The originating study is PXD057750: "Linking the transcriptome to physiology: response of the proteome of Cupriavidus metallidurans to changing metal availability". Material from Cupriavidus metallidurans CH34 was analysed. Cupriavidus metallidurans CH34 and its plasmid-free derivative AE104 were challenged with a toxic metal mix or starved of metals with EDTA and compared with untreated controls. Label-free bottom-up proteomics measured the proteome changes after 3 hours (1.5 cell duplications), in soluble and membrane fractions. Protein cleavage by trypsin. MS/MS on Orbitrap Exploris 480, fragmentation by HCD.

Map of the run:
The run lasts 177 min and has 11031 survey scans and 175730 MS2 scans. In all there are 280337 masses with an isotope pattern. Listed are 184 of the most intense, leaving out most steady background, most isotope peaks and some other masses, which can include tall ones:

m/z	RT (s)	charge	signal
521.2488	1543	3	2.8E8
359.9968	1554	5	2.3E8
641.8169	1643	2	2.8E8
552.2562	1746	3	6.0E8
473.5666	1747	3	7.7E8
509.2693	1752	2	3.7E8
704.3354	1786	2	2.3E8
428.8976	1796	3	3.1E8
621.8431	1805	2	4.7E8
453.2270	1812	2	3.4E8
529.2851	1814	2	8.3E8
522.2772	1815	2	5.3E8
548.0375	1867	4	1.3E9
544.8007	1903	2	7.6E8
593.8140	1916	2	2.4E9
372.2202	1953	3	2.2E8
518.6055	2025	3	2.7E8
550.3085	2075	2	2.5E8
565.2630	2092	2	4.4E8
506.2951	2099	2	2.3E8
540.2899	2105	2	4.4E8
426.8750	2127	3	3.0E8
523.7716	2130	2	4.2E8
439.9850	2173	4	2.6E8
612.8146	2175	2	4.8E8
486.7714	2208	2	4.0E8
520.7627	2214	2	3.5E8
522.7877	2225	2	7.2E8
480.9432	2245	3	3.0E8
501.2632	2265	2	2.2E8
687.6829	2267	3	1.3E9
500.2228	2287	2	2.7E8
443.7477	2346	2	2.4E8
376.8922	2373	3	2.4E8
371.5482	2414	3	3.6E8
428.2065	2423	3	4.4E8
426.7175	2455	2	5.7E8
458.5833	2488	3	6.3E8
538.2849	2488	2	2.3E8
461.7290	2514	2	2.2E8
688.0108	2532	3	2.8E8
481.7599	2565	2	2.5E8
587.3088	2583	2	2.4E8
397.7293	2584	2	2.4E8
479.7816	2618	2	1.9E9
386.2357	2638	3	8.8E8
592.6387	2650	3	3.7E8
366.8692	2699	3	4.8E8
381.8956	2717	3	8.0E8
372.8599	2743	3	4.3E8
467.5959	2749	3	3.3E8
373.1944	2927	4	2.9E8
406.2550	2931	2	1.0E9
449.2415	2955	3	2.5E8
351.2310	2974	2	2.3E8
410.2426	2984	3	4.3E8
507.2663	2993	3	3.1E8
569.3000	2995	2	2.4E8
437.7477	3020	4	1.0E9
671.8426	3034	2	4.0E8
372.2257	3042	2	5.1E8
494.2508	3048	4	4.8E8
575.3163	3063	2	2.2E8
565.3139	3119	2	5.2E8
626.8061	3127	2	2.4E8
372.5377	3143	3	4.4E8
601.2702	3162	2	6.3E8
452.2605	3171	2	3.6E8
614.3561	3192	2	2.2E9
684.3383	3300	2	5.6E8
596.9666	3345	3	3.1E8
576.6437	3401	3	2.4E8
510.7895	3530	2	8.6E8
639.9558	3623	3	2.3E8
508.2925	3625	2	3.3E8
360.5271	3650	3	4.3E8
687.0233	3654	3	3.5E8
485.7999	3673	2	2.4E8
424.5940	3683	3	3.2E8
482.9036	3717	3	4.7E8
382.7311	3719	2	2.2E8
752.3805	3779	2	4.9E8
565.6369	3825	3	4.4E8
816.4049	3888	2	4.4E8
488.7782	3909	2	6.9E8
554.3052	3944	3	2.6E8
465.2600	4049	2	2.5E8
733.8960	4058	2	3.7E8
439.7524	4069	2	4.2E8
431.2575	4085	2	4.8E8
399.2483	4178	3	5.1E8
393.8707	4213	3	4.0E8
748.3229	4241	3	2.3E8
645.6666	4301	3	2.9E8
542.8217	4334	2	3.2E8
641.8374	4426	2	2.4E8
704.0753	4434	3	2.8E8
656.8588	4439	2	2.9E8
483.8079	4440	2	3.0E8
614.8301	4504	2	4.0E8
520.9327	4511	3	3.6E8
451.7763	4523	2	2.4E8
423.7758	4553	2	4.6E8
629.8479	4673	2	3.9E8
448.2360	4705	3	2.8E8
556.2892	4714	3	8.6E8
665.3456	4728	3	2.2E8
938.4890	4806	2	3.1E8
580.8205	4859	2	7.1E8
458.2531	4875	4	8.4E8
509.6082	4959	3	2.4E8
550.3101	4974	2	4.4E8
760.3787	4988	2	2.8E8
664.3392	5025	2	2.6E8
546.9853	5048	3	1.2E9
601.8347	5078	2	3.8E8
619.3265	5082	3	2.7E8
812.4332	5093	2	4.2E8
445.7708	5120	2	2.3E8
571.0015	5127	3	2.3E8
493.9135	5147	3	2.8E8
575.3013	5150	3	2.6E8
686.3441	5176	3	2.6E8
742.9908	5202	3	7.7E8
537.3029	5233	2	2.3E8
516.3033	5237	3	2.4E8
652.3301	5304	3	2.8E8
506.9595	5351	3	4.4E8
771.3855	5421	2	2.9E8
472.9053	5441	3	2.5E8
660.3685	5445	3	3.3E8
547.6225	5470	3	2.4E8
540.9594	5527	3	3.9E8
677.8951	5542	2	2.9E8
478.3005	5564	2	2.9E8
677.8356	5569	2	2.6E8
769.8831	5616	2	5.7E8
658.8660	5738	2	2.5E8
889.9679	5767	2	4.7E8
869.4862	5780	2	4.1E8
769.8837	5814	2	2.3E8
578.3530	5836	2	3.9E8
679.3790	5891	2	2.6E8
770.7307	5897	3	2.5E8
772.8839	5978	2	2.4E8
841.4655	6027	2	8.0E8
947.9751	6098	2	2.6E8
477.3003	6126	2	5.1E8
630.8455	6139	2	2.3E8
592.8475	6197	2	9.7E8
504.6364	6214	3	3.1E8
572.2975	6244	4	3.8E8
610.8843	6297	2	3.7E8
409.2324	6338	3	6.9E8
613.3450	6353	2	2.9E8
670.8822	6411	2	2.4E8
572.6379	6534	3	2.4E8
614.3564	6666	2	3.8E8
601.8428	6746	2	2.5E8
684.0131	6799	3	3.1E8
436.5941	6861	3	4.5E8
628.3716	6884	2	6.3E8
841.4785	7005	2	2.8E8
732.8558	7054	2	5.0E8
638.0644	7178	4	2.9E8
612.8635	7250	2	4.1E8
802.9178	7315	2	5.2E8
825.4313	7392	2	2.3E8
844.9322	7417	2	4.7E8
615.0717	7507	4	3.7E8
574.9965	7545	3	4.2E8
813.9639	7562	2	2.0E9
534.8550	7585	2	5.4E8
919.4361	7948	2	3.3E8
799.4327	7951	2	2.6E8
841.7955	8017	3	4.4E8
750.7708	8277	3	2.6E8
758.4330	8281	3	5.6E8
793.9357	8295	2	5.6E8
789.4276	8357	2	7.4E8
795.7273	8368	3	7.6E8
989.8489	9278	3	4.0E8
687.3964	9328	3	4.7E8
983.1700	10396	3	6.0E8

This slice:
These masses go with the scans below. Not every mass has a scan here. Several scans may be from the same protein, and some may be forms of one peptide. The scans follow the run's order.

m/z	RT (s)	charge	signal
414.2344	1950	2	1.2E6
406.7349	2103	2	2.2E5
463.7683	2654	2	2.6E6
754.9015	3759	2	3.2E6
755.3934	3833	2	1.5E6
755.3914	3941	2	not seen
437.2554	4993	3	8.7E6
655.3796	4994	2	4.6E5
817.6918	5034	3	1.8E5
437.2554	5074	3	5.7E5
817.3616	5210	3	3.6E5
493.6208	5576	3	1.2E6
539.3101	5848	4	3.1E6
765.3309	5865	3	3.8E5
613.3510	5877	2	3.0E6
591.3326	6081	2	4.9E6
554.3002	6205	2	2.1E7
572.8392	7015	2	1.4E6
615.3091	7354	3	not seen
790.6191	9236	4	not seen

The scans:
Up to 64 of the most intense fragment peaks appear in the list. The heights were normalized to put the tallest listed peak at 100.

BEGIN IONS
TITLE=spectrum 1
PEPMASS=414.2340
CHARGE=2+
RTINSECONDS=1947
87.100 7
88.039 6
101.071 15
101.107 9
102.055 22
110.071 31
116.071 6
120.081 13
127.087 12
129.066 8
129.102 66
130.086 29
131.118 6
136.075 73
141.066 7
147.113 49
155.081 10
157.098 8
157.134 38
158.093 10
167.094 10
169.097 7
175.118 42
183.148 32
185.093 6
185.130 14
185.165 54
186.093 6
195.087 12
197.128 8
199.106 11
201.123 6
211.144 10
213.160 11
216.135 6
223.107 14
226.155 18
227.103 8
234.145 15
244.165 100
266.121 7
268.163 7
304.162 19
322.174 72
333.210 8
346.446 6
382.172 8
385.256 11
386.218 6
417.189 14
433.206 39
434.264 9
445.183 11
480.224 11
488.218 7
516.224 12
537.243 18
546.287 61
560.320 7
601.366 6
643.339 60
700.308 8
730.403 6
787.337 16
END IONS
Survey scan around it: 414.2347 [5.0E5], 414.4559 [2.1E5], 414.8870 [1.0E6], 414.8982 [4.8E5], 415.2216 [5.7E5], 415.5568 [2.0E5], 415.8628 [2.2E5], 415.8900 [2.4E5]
Interpreted peaks: 175.118 y1, 304.162 y2, 433.206 y3, 546.287 y4, 643.339 y5, 322.174 y5 2+, 185.130 b2, 158.093 y1-NH3, 157.134 a2, 102.055 imm(E)
Potential peptides:
  LAPLEER	highly likely

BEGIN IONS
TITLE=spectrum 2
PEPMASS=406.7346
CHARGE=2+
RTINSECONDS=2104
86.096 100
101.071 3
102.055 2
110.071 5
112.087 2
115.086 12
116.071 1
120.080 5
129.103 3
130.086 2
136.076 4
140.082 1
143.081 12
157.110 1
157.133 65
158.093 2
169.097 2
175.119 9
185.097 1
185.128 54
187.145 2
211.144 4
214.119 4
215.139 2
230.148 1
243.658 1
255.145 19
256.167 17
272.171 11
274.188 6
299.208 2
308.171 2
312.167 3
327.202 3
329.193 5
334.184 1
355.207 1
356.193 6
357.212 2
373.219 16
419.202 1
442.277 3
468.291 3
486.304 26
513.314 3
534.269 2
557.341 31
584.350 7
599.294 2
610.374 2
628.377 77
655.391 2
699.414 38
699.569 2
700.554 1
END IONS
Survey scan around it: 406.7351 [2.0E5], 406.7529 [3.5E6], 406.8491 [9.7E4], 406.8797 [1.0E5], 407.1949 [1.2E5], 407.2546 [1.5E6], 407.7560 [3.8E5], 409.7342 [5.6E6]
Interpreted peaks: 175.119 y1, 274.188 y2, 185.128 b2, 256.167 b3, 327.202 b4, 157.110 y1-H2O, 158.093 y1-NH3, 157.133 a2, 299.208 a4, 115.086 internal-AA-CO, 143.081 internal-AA, 169.097 internal-AP, 86.096 imm(L/I), 112.087 imm(R-NH3)
Potential peptides:
  ALAAPDVR	about even
Probable second peptide in the scan: LAAAITPR (2+, m/z 406.75): 272.171 y2, 373.219 y3, 486.304 y4, 557.341 y5, 628.377 y6, 699.414 y7

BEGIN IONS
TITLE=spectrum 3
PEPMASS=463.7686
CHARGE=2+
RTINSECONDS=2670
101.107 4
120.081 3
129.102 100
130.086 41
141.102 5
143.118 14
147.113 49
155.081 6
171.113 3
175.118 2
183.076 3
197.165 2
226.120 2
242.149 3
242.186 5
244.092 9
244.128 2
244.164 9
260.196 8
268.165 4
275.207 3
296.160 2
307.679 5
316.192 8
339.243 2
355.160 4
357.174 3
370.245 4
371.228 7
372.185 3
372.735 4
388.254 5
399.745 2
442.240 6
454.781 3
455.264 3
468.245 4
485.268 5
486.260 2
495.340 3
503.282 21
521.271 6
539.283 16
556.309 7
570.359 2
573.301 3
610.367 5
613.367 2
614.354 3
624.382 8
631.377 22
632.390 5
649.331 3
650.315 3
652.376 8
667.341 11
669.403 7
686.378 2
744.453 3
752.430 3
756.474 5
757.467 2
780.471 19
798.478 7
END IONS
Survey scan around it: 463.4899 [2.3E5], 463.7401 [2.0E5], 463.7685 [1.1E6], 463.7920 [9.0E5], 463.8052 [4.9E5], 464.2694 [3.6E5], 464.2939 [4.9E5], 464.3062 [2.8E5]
Interpreted peaks: 147.113 y1, 260.196 y2, 171.113 b2, 667.341 b7, 129.102 y1-H2O, 130.086 y1-NH3, 242.186 y2-H2O, 624.382 y6-H2O, 649.331 b7-H2O, 650.315 b7-NH3, 143.118 a2, 455.264 precursor-NH3 2+, 268.165 internal-PLG, 101.107 imm(K)
Potential peptides:
  GINPLGDIK	less likely

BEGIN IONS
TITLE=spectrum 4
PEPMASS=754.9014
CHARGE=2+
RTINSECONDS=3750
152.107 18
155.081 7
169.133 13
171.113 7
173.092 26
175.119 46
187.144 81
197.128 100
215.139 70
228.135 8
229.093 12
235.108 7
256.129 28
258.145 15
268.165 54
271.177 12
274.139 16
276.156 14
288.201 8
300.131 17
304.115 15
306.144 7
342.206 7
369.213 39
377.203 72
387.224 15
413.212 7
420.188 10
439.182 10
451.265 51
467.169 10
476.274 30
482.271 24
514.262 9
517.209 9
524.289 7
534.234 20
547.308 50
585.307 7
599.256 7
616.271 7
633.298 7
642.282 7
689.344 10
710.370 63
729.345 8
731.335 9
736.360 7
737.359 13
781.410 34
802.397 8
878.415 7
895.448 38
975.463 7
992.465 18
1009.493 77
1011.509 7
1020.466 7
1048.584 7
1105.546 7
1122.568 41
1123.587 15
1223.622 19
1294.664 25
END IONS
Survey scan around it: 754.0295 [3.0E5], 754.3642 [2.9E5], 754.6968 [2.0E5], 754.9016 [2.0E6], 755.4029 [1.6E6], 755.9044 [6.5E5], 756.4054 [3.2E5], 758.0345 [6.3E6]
Interpreted peaks: 276.156 y2, 377.203 y3, 476.274 y4, 547.308 y5, 710.370 y6, 781.410 y7, 895.448 y8, 1009.493 y9, 1122.568 y10, 1223.622 y11, 1294.664 y12, 215.139 b2, 387.224 b4, 258.145 y2-H2O, 878.415 y8-NH3, 992.465 y9-NH3, 1105.546 y10-NH3, 689.344 y13-H2O 2+, 197.128 b2-H2O, 268.165 b3-H2O, 369.213 b4-H2O, 187.144 a2, 155.081 internal-TA-H2O, 171.113 internal-AV, 173.092 internal-TA, 228.135 internal-LN, 229.093 internal-NN, 235.108 internal-AY, 256.129 internal-TAT-H2O, 274.139 internal-TAT, 300.131 internal-NNA, 306.144 internal-AYA, 413.212 internal-LNNA, 420.188 internal-NAYA
Potential peptides:
  LTATLNNAYAVTEK	almost certain

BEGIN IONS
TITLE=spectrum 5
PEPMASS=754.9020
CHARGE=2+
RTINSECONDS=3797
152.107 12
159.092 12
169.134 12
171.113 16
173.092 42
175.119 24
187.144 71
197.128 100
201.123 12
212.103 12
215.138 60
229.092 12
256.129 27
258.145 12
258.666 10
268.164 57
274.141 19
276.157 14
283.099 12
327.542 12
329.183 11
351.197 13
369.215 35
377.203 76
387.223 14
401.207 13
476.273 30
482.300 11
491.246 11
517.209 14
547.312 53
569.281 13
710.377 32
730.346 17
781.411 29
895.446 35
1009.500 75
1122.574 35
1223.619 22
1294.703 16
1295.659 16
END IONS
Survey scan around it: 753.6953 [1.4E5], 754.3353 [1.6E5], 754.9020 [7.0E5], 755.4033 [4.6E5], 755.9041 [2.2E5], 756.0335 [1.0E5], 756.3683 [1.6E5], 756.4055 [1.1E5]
The same precursor as scan 4. Shared peaks include scan 4's y4, y5, y6, y7, y8, y9, y10 and y11.
Interpreted peaks: 276.157 y2, 377.203 y3, 476.273 y4, 547.312 y5, 710.377 y6, 781.411 y7, 895.446 y8, 1009.500 y9, 1122.574 y10, 1223.619 y11, 215.138 b2, 387.223 b4, 258.145 y2-H2O, 197.128 b2-H2O, 268.164 b3-H2O, 369.215 b4-H2O, 482.300 b5-H2O, 187.144 a2, 171.113 internal-AV, 173.092 internal-TA, 201.123 internal-VT, 229.092 internal-NN, 256.129 internal-TAT-H2O, 274.141 internal-TAT, 329.183 internal-TLN, 401.207 internal-AVTE
Potential peptides:
  LTATLNNAYAVTEK	almost certain

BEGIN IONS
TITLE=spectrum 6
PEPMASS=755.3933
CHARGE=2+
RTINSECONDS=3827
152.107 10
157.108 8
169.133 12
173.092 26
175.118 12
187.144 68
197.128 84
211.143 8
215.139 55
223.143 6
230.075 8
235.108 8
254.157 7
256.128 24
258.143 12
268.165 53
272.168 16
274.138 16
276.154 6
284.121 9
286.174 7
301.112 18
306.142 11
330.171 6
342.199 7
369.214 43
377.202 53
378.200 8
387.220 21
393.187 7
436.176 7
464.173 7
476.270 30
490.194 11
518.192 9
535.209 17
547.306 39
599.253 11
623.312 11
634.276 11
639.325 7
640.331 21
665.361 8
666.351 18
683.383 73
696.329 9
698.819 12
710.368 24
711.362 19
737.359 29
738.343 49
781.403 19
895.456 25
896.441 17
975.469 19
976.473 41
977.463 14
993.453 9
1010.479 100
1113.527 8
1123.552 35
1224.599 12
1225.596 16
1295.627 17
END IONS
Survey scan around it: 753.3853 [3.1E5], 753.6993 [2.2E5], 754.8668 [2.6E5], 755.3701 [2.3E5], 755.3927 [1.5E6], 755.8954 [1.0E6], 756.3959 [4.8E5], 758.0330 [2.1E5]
Relative to scan 5, this peptide measures about 0.98 Da heavier. The peaks in common include that scan's b2, b4, y2, y3, y4, y5, y6 and y7. Moved by the same mass: scan 5's y8 to 896.441, y9 to 1010.479, y10 to 1123.552, y11 to 1224.599.
Interpreted peaks: 276.154 y2, 377.202 y3, 476.270 y4, 547.306 y5, 710.368 y6, 781.403 y7, 896.441 y8, 1010.479 y9, 1123.552 y10, 1224.599 y11, 1295.627 y12, 215.139 b2, 286.174 b3, 387.220 b4, 258.143 y2-H2O, 993.453 y9-NH3, 639.325 y12-H2O 2+, 197.128 b2-H2O, 268.165 b3-H2O, 369.214 b4-H2O, 711.362 b7-H2O, 187.144 a2, 173.092 internal-TA, 230.075 internal-NN[Deamidated], 235.108 internal-AY, 256.128 internal-TAT-H2O, 274.138 internal-TAT, 301.112 internal-NN[Deamidated]A, 306.142 internal-AYA, 464.173 internal-NN[Deamidated]AY, 1225.596 y11 isotope
Potential peptides:
  LTATLNN[Deamidated]AYAVTEK	about even
  LTATLN[Deamidated]NAYAVTEK	about even

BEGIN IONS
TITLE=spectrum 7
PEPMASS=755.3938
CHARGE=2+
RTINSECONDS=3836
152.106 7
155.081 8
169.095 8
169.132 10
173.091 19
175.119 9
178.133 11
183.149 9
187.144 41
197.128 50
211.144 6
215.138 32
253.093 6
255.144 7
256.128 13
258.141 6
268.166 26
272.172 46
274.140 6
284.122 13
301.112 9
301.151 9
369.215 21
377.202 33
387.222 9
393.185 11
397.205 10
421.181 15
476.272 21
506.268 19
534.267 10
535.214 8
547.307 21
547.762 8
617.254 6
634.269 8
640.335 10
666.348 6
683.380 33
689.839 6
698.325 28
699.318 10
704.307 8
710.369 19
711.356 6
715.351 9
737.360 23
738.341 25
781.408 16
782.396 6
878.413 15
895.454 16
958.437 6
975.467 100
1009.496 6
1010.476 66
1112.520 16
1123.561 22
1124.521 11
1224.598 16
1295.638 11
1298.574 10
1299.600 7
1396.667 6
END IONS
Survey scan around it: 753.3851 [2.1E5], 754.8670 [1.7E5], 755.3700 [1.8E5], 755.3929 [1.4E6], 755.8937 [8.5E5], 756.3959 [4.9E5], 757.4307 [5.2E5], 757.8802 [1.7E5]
Against scan 5, the neutral mass is about 0.98 Da heavier. Recurring here: that scan's b2, b4, y3, y4, y5, y6, y7 and y8. Moved by the same mass: that scan's y9 to 1010.476, y10 to 1123.561, y11 to 1224.598.
Interpreted peaks: 377.202 y3, 476.272 y4, 547.307 y5, 710.369 y6, 781.408 y7, 895.454 y8, 1010.476 y9, 1123.561 y10, 1224.598 y11, 1295.638 y12, 215.138 b2, 387.222 b4, 258.141 y2-H2O, 878.413 y8-NH3, 689.839 y13-H2O 2+, 197.128 b2-H2O, 268.166 b3-H2O, 369.215 b4-H2O, 782.396 b8-H2O, 187.144 a2, 155.081 internal-TA-H2O, 173.091 internal-TA, 256.128 internal-TAT-H2O, 274.140 internal-TAT, 301.112 internal-N[Deamidated]NA
Potential peptides:
  LTATLN[Deamidated]NAYAVTEK	highly likely

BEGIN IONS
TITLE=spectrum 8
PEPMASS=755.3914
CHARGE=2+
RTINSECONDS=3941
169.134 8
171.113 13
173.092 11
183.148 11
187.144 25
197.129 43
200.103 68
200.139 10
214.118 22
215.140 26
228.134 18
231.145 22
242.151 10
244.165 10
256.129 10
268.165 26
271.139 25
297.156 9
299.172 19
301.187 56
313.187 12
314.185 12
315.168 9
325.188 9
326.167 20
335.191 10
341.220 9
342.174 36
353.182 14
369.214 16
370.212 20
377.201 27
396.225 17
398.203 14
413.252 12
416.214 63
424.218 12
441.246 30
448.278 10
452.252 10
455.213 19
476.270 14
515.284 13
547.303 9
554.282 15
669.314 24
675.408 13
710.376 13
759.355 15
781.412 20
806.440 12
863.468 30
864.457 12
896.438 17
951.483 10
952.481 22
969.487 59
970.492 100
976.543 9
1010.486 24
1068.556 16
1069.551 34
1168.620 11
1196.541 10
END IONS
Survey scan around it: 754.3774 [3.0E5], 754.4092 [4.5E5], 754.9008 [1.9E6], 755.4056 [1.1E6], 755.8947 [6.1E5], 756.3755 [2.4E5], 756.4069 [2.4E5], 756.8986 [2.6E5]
The same precursor as scan 7, but 2 min later. A modification may sit on another residue here, which would move the fragments between the two sites. Shared peaks include scan 7's b2, y3, y4, y5, y6, y7 and y9.
Interpreted peaks: 377.201 y3, 476.270 y4, 547.303 y5, 710.376 y6, 781.412 y7, 896.438 y8, 1010.486 y9, 215.140 b2, 197.129 b2-H2O, 268.165 b3-H2O, 369.214 b4-H2O, 187.144 a2
Potential peptides:
  LTATLNN[Deamidated]AYAVTEK	almost certain

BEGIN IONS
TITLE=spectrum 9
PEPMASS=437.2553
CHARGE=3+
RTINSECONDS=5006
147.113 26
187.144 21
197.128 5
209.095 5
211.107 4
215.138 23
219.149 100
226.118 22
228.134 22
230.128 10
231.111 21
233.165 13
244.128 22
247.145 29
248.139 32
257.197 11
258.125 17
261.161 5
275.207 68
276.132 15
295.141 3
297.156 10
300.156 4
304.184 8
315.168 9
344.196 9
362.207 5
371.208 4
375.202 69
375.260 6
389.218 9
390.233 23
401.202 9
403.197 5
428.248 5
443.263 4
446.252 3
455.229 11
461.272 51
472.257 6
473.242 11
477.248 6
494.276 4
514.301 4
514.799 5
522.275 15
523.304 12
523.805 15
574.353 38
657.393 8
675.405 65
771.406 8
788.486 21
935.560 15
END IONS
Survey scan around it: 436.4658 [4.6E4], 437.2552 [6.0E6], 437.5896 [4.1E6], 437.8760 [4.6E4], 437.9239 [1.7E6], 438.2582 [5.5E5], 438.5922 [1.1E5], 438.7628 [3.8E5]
Interpreted peaks: 147.113 y1, 275.207 y2, 390.233 y3, 461.272 y4, 574.353 y5, 675.405 y6, 788.486 y7, 935.560 y8, 247.145 b2, 375.202 b3, 522.275 b4, 257.197 y2-H2O, 443.263 y4-H2O, 657.393 y6-H2O, 523.304 y9-H2O 2+, 523.805 y9-NH3 2+, 219.149 a2, 494.276 a4, 187.144 internal-IT-CO, 197.128 internal-IT-H2O, 215.138 internal-IT, 228.134 internal-VQ, 233.165 internal-FI-CO, 244.128 internal-DK, 248.139 internal-QF-CO, 261.161 internal-FI, 276.132 internal-QF, 300.156 internal-LAD, 315.168 internal-ADK, 344.196 internal-FIT-H2O, 362.207 internal-FIT, 389.218 internal-QFI, 401.202 internal-TLAD, 428.248 internal-LADK
Potential peptides:
  FVQFITLADKK	almost certain

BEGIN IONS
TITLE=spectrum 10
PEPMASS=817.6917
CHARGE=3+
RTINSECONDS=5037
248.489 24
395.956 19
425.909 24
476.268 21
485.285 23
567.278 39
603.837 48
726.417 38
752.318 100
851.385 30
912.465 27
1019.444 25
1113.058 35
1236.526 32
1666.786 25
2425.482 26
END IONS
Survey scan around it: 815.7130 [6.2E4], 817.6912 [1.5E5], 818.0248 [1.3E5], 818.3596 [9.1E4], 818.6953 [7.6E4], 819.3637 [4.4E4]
Interpreted peaks: 567.278 y5, 752.318 b6, 851.385 b7
Potential peptides:
  RTSYEDVTTYNN[Deamidated]FYEFGTDK	less likely
  RTSYEDVTTYN[Deamidated]NFYEFGTDK	less likely

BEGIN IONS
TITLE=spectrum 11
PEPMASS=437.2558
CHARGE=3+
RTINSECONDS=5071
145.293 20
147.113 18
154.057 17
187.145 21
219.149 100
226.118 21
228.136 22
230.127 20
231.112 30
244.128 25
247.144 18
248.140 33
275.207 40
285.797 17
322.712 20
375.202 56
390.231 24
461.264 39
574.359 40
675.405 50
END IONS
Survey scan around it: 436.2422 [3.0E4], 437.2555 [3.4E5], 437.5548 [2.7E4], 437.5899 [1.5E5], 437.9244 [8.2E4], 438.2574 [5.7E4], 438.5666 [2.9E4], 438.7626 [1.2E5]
The same precursor as scan 9. Recurring here: scan 9's b2, b3, y1, y2, y3, y4, y5 and y6.
Interpreted peaks: 147.113 y1, 275.207 y2, 390.231 y3, 461.264 y4, 574.359 y5, 675.405 y6, 247.144 b2, 375.202 b3, 219.149 a2, 228.136 internal-VQ, 244.128 internal-DK
Potential peptides:
  FVQFITLADKK	almost certain

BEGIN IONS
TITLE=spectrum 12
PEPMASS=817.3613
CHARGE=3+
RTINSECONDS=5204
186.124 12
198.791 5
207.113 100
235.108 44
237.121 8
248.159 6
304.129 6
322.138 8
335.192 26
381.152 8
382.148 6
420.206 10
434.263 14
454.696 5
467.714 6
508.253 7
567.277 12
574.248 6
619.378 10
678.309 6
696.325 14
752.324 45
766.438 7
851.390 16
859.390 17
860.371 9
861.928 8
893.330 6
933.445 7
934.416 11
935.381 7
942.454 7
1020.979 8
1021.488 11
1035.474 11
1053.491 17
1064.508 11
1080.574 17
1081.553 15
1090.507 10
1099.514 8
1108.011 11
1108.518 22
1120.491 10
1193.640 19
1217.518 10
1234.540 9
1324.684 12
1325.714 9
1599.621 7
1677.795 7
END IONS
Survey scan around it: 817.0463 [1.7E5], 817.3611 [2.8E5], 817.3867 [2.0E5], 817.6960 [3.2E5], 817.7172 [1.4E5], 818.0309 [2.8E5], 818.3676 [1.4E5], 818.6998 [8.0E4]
Interpreted peaks: 420.206 y4, 567.277 y5, 696.325 y6, 859.390 y7, 1120.491 y9, 1234.540 y10, 508.253 b4, 752.324 b6, 851.390 b7, 1053.491 b9, 678.309 y6-H2O, 1217.518 y10-NH3, 934.416 b8-H2O, 467.714 b8-H2O 2+, 1035.474 b9-H2O
Potential peptides:
  RTSYEDVTTYNNFYEFGTDK	almost certain

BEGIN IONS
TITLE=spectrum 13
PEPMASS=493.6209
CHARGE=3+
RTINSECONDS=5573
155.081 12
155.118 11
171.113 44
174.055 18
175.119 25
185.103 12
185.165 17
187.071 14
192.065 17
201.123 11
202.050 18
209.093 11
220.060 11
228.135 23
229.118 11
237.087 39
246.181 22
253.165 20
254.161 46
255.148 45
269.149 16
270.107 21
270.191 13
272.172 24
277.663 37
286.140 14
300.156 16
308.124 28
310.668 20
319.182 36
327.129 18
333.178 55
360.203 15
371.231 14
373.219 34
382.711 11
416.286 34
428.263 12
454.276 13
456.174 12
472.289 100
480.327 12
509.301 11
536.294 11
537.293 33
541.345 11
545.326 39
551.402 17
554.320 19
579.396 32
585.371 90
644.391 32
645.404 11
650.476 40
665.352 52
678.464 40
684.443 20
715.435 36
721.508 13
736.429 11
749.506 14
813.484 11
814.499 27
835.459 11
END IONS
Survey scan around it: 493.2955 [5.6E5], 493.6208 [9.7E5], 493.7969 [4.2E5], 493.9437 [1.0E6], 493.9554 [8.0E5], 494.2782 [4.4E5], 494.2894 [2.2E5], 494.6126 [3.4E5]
Interpreted peaks: 246.181 y2, 416.286 y4, 545.326 y5, 644.391 y6, 715.435 y7, 814.499 y8, 254.161 b2, 537.293 b4, 269.149 b4 2+, 665.352 b5, 333.178 b5 2+, 382.711 b6 2+, 835.459 b7, 509.301 a4, 286.140 internal-VEG, 300.156 internal-AVE
Potential peptides:
  PRPWQVAVEGLVK	almost certain

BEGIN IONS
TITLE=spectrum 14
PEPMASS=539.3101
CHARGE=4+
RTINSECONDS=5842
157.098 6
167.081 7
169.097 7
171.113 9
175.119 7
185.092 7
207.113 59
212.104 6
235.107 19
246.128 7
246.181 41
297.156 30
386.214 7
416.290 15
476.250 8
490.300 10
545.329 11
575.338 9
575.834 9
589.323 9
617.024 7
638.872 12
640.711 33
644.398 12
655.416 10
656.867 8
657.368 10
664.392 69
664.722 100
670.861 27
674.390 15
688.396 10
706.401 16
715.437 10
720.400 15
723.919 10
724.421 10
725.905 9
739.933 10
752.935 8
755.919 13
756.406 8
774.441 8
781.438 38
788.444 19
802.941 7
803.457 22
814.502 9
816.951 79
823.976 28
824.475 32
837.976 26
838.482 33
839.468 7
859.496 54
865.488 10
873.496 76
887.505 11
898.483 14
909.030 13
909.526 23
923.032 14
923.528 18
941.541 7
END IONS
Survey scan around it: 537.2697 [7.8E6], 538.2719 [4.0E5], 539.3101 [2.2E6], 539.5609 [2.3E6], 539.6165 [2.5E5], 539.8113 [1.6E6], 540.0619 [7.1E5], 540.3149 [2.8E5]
Relative to scan 13, the neutral mass is about 675.37 Da heavier. Recurring here: scan 13's y2, y4, y5, y6, y7 and y8. Shifted by that mass, divided by the ion's charge: that scan's b5 2+ to 670.861 (b11 2+ here), b6 2+ to 720.400 (b12 2+ here).
Interpreted peaks: 246.181 y2, 416.290 y4, 545.329 y5, 644.398 y6, 715.437 y7, 814.502 y8, 739.933 y13 2+, 640.711 y17 3+, 664.392 y18 3+, 235.107 b2, 670.861 b11 2+, 720.400 b12 2+, 755.919 b13 2+, 898.483 b16 2+, 756.406 b7-NH3, 207.113 a2, 664.722 y18 3+ isotope
Potential peptides:
  YAATLRPRPWQVAVEGLVK	almost certain

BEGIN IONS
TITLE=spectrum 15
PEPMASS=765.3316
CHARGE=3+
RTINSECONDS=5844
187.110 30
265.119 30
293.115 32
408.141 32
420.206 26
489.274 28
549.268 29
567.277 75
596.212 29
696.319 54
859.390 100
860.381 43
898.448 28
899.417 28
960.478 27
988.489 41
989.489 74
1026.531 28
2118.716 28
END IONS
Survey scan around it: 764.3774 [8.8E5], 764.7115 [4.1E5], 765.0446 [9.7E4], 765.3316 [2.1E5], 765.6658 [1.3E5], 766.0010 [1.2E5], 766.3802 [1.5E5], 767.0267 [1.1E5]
Compared with scan 12, this peptide measures about 156.09 Da lighter. Shared peaks include scan 12's y4, y5, y6 and y7.
Interpreted peaks: 420.206 y4, 567.277 y5, 696.319 y6, 859.390 y7, 596.212 b5, 549.268 y5-H2O, 265.119 internal-TY, 408.141 internal-YED
Potential peptides:
  TSYEDVTTYNNFYEFGTDK	highly likely

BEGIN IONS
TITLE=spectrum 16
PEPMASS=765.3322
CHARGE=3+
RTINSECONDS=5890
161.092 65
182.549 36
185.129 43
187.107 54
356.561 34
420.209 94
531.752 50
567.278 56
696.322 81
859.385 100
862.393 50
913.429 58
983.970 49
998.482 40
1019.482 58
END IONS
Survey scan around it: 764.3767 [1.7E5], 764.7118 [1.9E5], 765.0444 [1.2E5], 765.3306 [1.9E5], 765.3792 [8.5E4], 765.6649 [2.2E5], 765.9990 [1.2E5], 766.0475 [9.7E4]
The same precursor as scan 15. The peaks in common include scan 15's y4, y5, y6 and y7.
Interpreted peaks: 420.209 y4, 567.278 y5, 696.322 y6, 859.385 y7, 161.092 a2
Potential peptides:
  TSYEDVTTYNNFYEFGTDK	about even

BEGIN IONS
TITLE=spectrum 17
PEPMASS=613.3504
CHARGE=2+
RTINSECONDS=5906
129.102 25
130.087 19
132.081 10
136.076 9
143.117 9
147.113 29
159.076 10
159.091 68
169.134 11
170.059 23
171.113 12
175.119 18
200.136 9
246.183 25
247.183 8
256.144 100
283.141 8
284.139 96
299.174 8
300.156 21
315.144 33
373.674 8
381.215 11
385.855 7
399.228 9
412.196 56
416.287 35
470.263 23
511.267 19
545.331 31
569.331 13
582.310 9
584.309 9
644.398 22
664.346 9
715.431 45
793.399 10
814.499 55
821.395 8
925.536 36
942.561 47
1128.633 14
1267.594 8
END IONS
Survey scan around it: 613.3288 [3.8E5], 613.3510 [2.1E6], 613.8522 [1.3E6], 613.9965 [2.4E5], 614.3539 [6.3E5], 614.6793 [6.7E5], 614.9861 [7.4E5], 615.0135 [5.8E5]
Relative to scan 13, the neutral mass is about 253.15 Da lighter. The peaks in common include that scan's y2, y4, y5, y6, y7 and y8. Moved by the same mass: that scan's b4 to 284.139 (b2 here), b5 to 412.196 (b3 here), b7 to 582.310 (b5 here).
Interpreted peaks: 147.113 y1, 246.183 y2, 416.287 y4, 545.331 y5, 644.398 y6, 715.431 y7, 814.499 y8, 942.561 y9, 1128.633 y10, 284.139 b2, 412.196 b3, 511.267 b4, 582.310 b5, 129.102 y1-H2O, 130.087 y1-NH3, 925.536 y9-NH3, 664.346 b6-NH3, 793.399 b7-NH3, 256.144 a2, 143.117 internal-VA-CO, 171.113 internal-VA, 299.174 internal-QVA, 300.156 internal-AVE, 315.144 internal-WQ, 159.091 imm(W)
Potential peptides:
  PWQVAVEGLVK	almost certain

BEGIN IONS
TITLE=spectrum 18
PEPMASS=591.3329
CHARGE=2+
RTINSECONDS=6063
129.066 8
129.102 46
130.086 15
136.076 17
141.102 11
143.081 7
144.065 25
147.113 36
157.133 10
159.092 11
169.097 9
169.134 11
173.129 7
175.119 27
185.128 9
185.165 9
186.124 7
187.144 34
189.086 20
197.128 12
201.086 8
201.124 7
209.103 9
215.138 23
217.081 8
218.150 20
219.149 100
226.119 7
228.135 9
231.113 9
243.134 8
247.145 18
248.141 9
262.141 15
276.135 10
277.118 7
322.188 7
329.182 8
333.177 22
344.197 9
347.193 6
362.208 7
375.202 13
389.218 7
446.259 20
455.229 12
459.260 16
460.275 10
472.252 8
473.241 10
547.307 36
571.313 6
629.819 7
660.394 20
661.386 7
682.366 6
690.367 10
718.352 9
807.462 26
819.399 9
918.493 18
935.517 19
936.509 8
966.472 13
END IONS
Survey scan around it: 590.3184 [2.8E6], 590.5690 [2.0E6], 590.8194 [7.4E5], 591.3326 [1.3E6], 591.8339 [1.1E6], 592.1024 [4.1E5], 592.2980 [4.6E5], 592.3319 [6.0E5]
Compared with scan 9, the neutral mass is about 128.09 Da lighter. The peaks in common include scan 9's b2, b3 and y1. Moved by the same mass: scan 9's y3 to 262.141 (y2 here), y4 to 333.177 (y3 here), y5 to 446.259 (y4 here), y6 to 547.307 (y5 here), y7 to 660.394 (y6 here).
Interpreted peaks: 147.113 y1, 262.141 y2, 333.177 y3, 446.259 y4, 547.307 y5, 660.394 y6, 807.462 y7, 935.517 y8, 247.145 b2, 375.202 b3, 129.102 y1-H2O, 130.086 y1-NH3, 322.188 y6-NH3 2+, 918.493 y8-NH3, 459.260 y8-H2O 2+, 219.149 a2, 157.133 internal-LA-CO, 185.128 internal-LA, 187.144 internal-IT-CO, 197.128 internal-IT-H2O, 215.138 internal-IT, 228.135 internal-VQ, 248.141 internal-QF-CO, 276.135 internal-QF, 344.197 internal-FIT-H2O, 362.208 internal-FIT, 389.218 internal-QFI
Potential peptides:
  FVQFITLADK	almost certain

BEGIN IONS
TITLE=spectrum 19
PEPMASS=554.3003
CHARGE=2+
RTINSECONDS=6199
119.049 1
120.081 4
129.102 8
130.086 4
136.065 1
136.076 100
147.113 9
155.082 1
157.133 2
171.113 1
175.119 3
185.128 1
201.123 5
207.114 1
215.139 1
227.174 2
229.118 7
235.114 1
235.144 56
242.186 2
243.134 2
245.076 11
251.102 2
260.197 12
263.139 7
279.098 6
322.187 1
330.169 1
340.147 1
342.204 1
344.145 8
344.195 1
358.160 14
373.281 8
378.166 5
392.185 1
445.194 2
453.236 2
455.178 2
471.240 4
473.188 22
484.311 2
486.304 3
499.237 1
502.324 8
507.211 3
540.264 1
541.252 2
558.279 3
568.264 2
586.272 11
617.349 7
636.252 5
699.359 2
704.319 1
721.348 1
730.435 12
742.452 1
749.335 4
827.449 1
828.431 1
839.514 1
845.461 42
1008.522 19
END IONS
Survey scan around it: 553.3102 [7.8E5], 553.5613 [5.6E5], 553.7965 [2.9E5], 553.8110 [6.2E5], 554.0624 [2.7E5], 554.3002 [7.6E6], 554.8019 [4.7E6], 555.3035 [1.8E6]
Interpreted peaks: 147.113 y1, 260.197 y2, 373.281 y3, 502.324 y4, 617.349 y5, 730.435 y6, 845.461 y7, 1008.522 y8, 263.139 b2, 378.166 b3, 129.102 y1-H2O, 130.086 y1-NH3, 242.186 y2-H2O, 484.311 y4-H2O, 827.449 y7-H2O, 828.431 y7-NH3, 235.144 a2, 201.123 internal-DL-CO, 215.139 internal-EL-CO, 227.174 internal-LL, 229.118 internal-DL, 243.134 internal-EL, 245.076 internal-DE, 251.102 internal-YD-CO, 279.098 internal-YD, 344.145 internal-DLD, 358.160 internal-LDE, 473.188 internal-DLDE, 507.211 internal-YDLD, 136.076 imm(Y)
Potential peptides:
  VYDLDELLK	almost certain

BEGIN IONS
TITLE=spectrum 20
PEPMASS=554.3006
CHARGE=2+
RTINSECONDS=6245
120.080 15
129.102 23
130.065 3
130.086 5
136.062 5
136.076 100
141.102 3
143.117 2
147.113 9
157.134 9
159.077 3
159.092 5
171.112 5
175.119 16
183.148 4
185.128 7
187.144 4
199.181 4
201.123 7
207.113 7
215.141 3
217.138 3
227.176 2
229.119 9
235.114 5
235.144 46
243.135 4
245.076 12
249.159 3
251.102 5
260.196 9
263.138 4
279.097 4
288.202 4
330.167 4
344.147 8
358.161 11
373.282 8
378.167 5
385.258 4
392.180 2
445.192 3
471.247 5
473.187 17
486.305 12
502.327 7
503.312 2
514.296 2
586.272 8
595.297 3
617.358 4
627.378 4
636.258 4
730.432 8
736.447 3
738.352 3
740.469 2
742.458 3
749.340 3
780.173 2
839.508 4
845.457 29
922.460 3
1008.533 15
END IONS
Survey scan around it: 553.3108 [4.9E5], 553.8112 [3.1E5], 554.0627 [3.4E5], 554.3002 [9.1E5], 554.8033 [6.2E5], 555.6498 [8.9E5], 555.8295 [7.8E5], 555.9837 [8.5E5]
The same precursor as scan 19. The peaks in common include scan 19's y1, y2, y3, y4, y5, y6, y7 and y8.
Interpreted peaks: 147.113 y1, 260.196 y2, 373.282 y3, 502.327 y4, 617.358 y5, 730.432 y6, 845.457 y7, 1008.533 y8, 263.138 b2, 378.167 b3, 129.102 y1-H2O, 130.086 y1-NH3, 235.144 a2, 199.181 internal-LL-CO, 201.123 internal-DL-CO, 215.141 internal-EL-CO, 227.176 internal-LL, 229.119 internal-DL, 243.135 internal-EL, 245.076 internal-DE, 251.102 internal-YD-CO, 279.097 internal-YD, 344.147 internal-DLD, 358.161 internal-LDE, 392.180 internal-YDL, 471.247 internal-LDEL, 473.187 internal-DLDE, 136.076 imm(Y)
Potential peptides:
  VYDLDELLK	almost certain

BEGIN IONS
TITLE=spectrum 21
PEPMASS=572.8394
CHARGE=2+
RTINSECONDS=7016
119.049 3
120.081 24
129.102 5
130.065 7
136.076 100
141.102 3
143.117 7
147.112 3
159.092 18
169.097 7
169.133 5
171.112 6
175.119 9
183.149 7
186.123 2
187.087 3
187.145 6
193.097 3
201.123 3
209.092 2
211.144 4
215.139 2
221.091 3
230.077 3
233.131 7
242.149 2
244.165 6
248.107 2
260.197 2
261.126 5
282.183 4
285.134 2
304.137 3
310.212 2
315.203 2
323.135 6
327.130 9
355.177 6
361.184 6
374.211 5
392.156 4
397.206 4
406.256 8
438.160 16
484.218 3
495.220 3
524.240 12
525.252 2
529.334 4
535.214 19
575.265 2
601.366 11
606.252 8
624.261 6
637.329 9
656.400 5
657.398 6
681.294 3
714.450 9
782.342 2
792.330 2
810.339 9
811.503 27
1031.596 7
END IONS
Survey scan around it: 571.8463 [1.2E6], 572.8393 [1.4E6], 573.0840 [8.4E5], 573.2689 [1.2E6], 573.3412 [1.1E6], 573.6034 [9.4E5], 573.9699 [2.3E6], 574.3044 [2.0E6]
Interpreted peaks: 175.119 y1, 601.366 y5, 714.450 y6, 811.503 y7, 406.256 y7 2+, 1031.596 y9, 171.112 b2, 143.117 a2, 282.183 internal-PLA, 136.076 imm(Y)
Potential peptides:
  IGYPLAELIR	almost certain

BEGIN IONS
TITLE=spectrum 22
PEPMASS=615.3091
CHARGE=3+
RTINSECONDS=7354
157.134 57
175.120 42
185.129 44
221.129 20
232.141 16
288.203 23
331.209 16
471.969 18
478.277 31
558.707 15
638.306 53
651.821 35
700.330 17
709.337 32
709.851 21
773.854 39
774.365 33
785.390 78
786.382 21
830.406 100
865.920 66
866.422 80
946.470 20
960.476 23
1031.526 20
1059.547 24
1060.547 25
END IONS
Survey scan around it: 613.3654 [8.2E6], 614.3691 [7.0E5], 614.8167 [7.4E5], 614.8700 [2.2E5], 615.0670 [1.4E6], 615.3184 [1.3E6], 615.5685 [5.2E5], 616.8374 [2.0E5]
Interpreted peaks: 175.120 y1, 232.141 y2, 331.209 y3, 478.277 y4, 638.306 y5, 785.390 y6, 1031.526 y8, 651.821 y10 2+, 709.337 y11 2+, 773.854 y12 2+, 830.406 y13 2+, 865.920 y14 2+, 185.129 b2, 960.476 b8, 1059.547 b9, 700.330 y11-H2O 2+, 157.134 a2, 866.422 y14 2+ isotope, 1060.547 b9 isotope
Potential peptides:
  LAIEDRDFVFC[Carbamidomethyl]FVGR	almost certain

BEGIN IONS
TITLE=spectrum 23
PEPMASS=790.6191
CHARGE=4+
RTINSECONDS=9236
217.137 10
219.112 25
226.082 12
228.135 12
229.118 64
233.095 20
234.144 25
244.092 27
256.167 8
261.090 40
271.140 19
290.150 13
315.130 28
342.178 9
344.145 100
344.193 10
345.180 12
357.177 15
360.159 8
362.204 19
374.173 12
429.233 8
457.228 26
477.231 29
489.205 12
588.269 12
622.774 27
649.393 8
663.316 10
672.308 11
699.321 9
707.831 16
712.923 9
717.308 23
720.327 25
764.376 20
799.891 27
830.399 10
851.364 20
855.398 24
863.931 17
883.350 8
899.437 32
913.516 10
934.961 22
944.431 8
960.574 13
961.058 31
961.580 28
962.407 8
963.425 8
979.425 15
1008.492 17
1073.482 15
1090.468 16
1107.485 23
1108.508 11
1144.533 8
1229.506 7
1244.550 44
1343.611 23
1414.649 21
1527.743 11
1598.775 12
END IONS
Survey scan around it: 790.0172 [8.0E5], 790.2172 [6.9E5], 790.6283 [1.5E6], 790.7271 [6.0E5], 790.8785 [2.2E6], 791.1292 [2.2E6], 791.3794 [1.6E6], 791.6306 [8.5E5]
Interpreted peaks: nothing assigned
Potential peptides: no confident match

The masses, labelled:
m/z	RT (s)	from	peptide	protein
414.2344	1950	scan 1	LAPLEER	yedY
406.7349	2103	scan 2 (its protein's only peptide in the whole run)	ALAAPDVR (only a guess)	bug, if the peptide is right (rests on one peptide)
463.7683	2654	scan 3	GINPLGDIK (only a guess)	Glycosyl transferase, group 1 (Q1LJS6), if the peptide is right
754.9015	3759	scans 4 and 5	LTATLNNAYAVTEK	yedY
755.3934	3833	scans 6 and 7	LTATLN[Deamidated]NAYAVTEK	yedY
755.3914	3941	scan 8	LTATLNN[Deamidated]AYAVTEK	yedY
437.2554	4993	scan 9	FVQFITLADKK	yedY
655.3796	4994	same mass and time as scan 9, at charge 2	FVQFITLADKK	yedY
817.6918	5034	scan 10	RTSYEDVTTYNN[Deamidated]FYEFGTDK (only a guess)	yedY, if the peptide is right
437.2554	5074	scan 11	FVQFITLADKK	yedY
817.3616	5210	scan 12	RTSYEDVTTYNNFYEFGTDK	yedY
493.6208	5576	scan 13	PRPWQVAVEGLVK	yedY
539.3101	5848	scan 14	YAATLRPRPWQVAVEGLVK	yedY
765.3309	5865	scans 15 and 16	TSYEDVTTYNNFYEFGTDK	yedY
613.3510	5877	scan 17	PWQVAVEGLVK	yedY
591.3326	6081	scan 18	FVQFITLADK	yedY
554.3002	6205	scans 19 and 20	VYDLDELLK	yedY
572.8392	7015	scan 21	IGYPLAELIR	yedY
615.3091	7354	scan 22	LAIEDRDFVFC[Carbamidomethyl]FVGR	Glycosyl transferase, group 1 (Q1LJS6)
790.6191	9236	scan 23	not assigned	-

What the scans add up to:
- Scans 1, 4, 5, 6, 7, 8, 9, 11, 12, 13, 14, 15, 17, 18, 19, 20 and 21: 11 peptides of Protein-methionine-sulfoxide reductase catalytic subunit MsrP (yedY, Q1LI76). These scans cover residues 64-97, 103-121, 125-140, 157-166 and 176-186 of its 336 residues. Scans 10 and 16 may belong here too.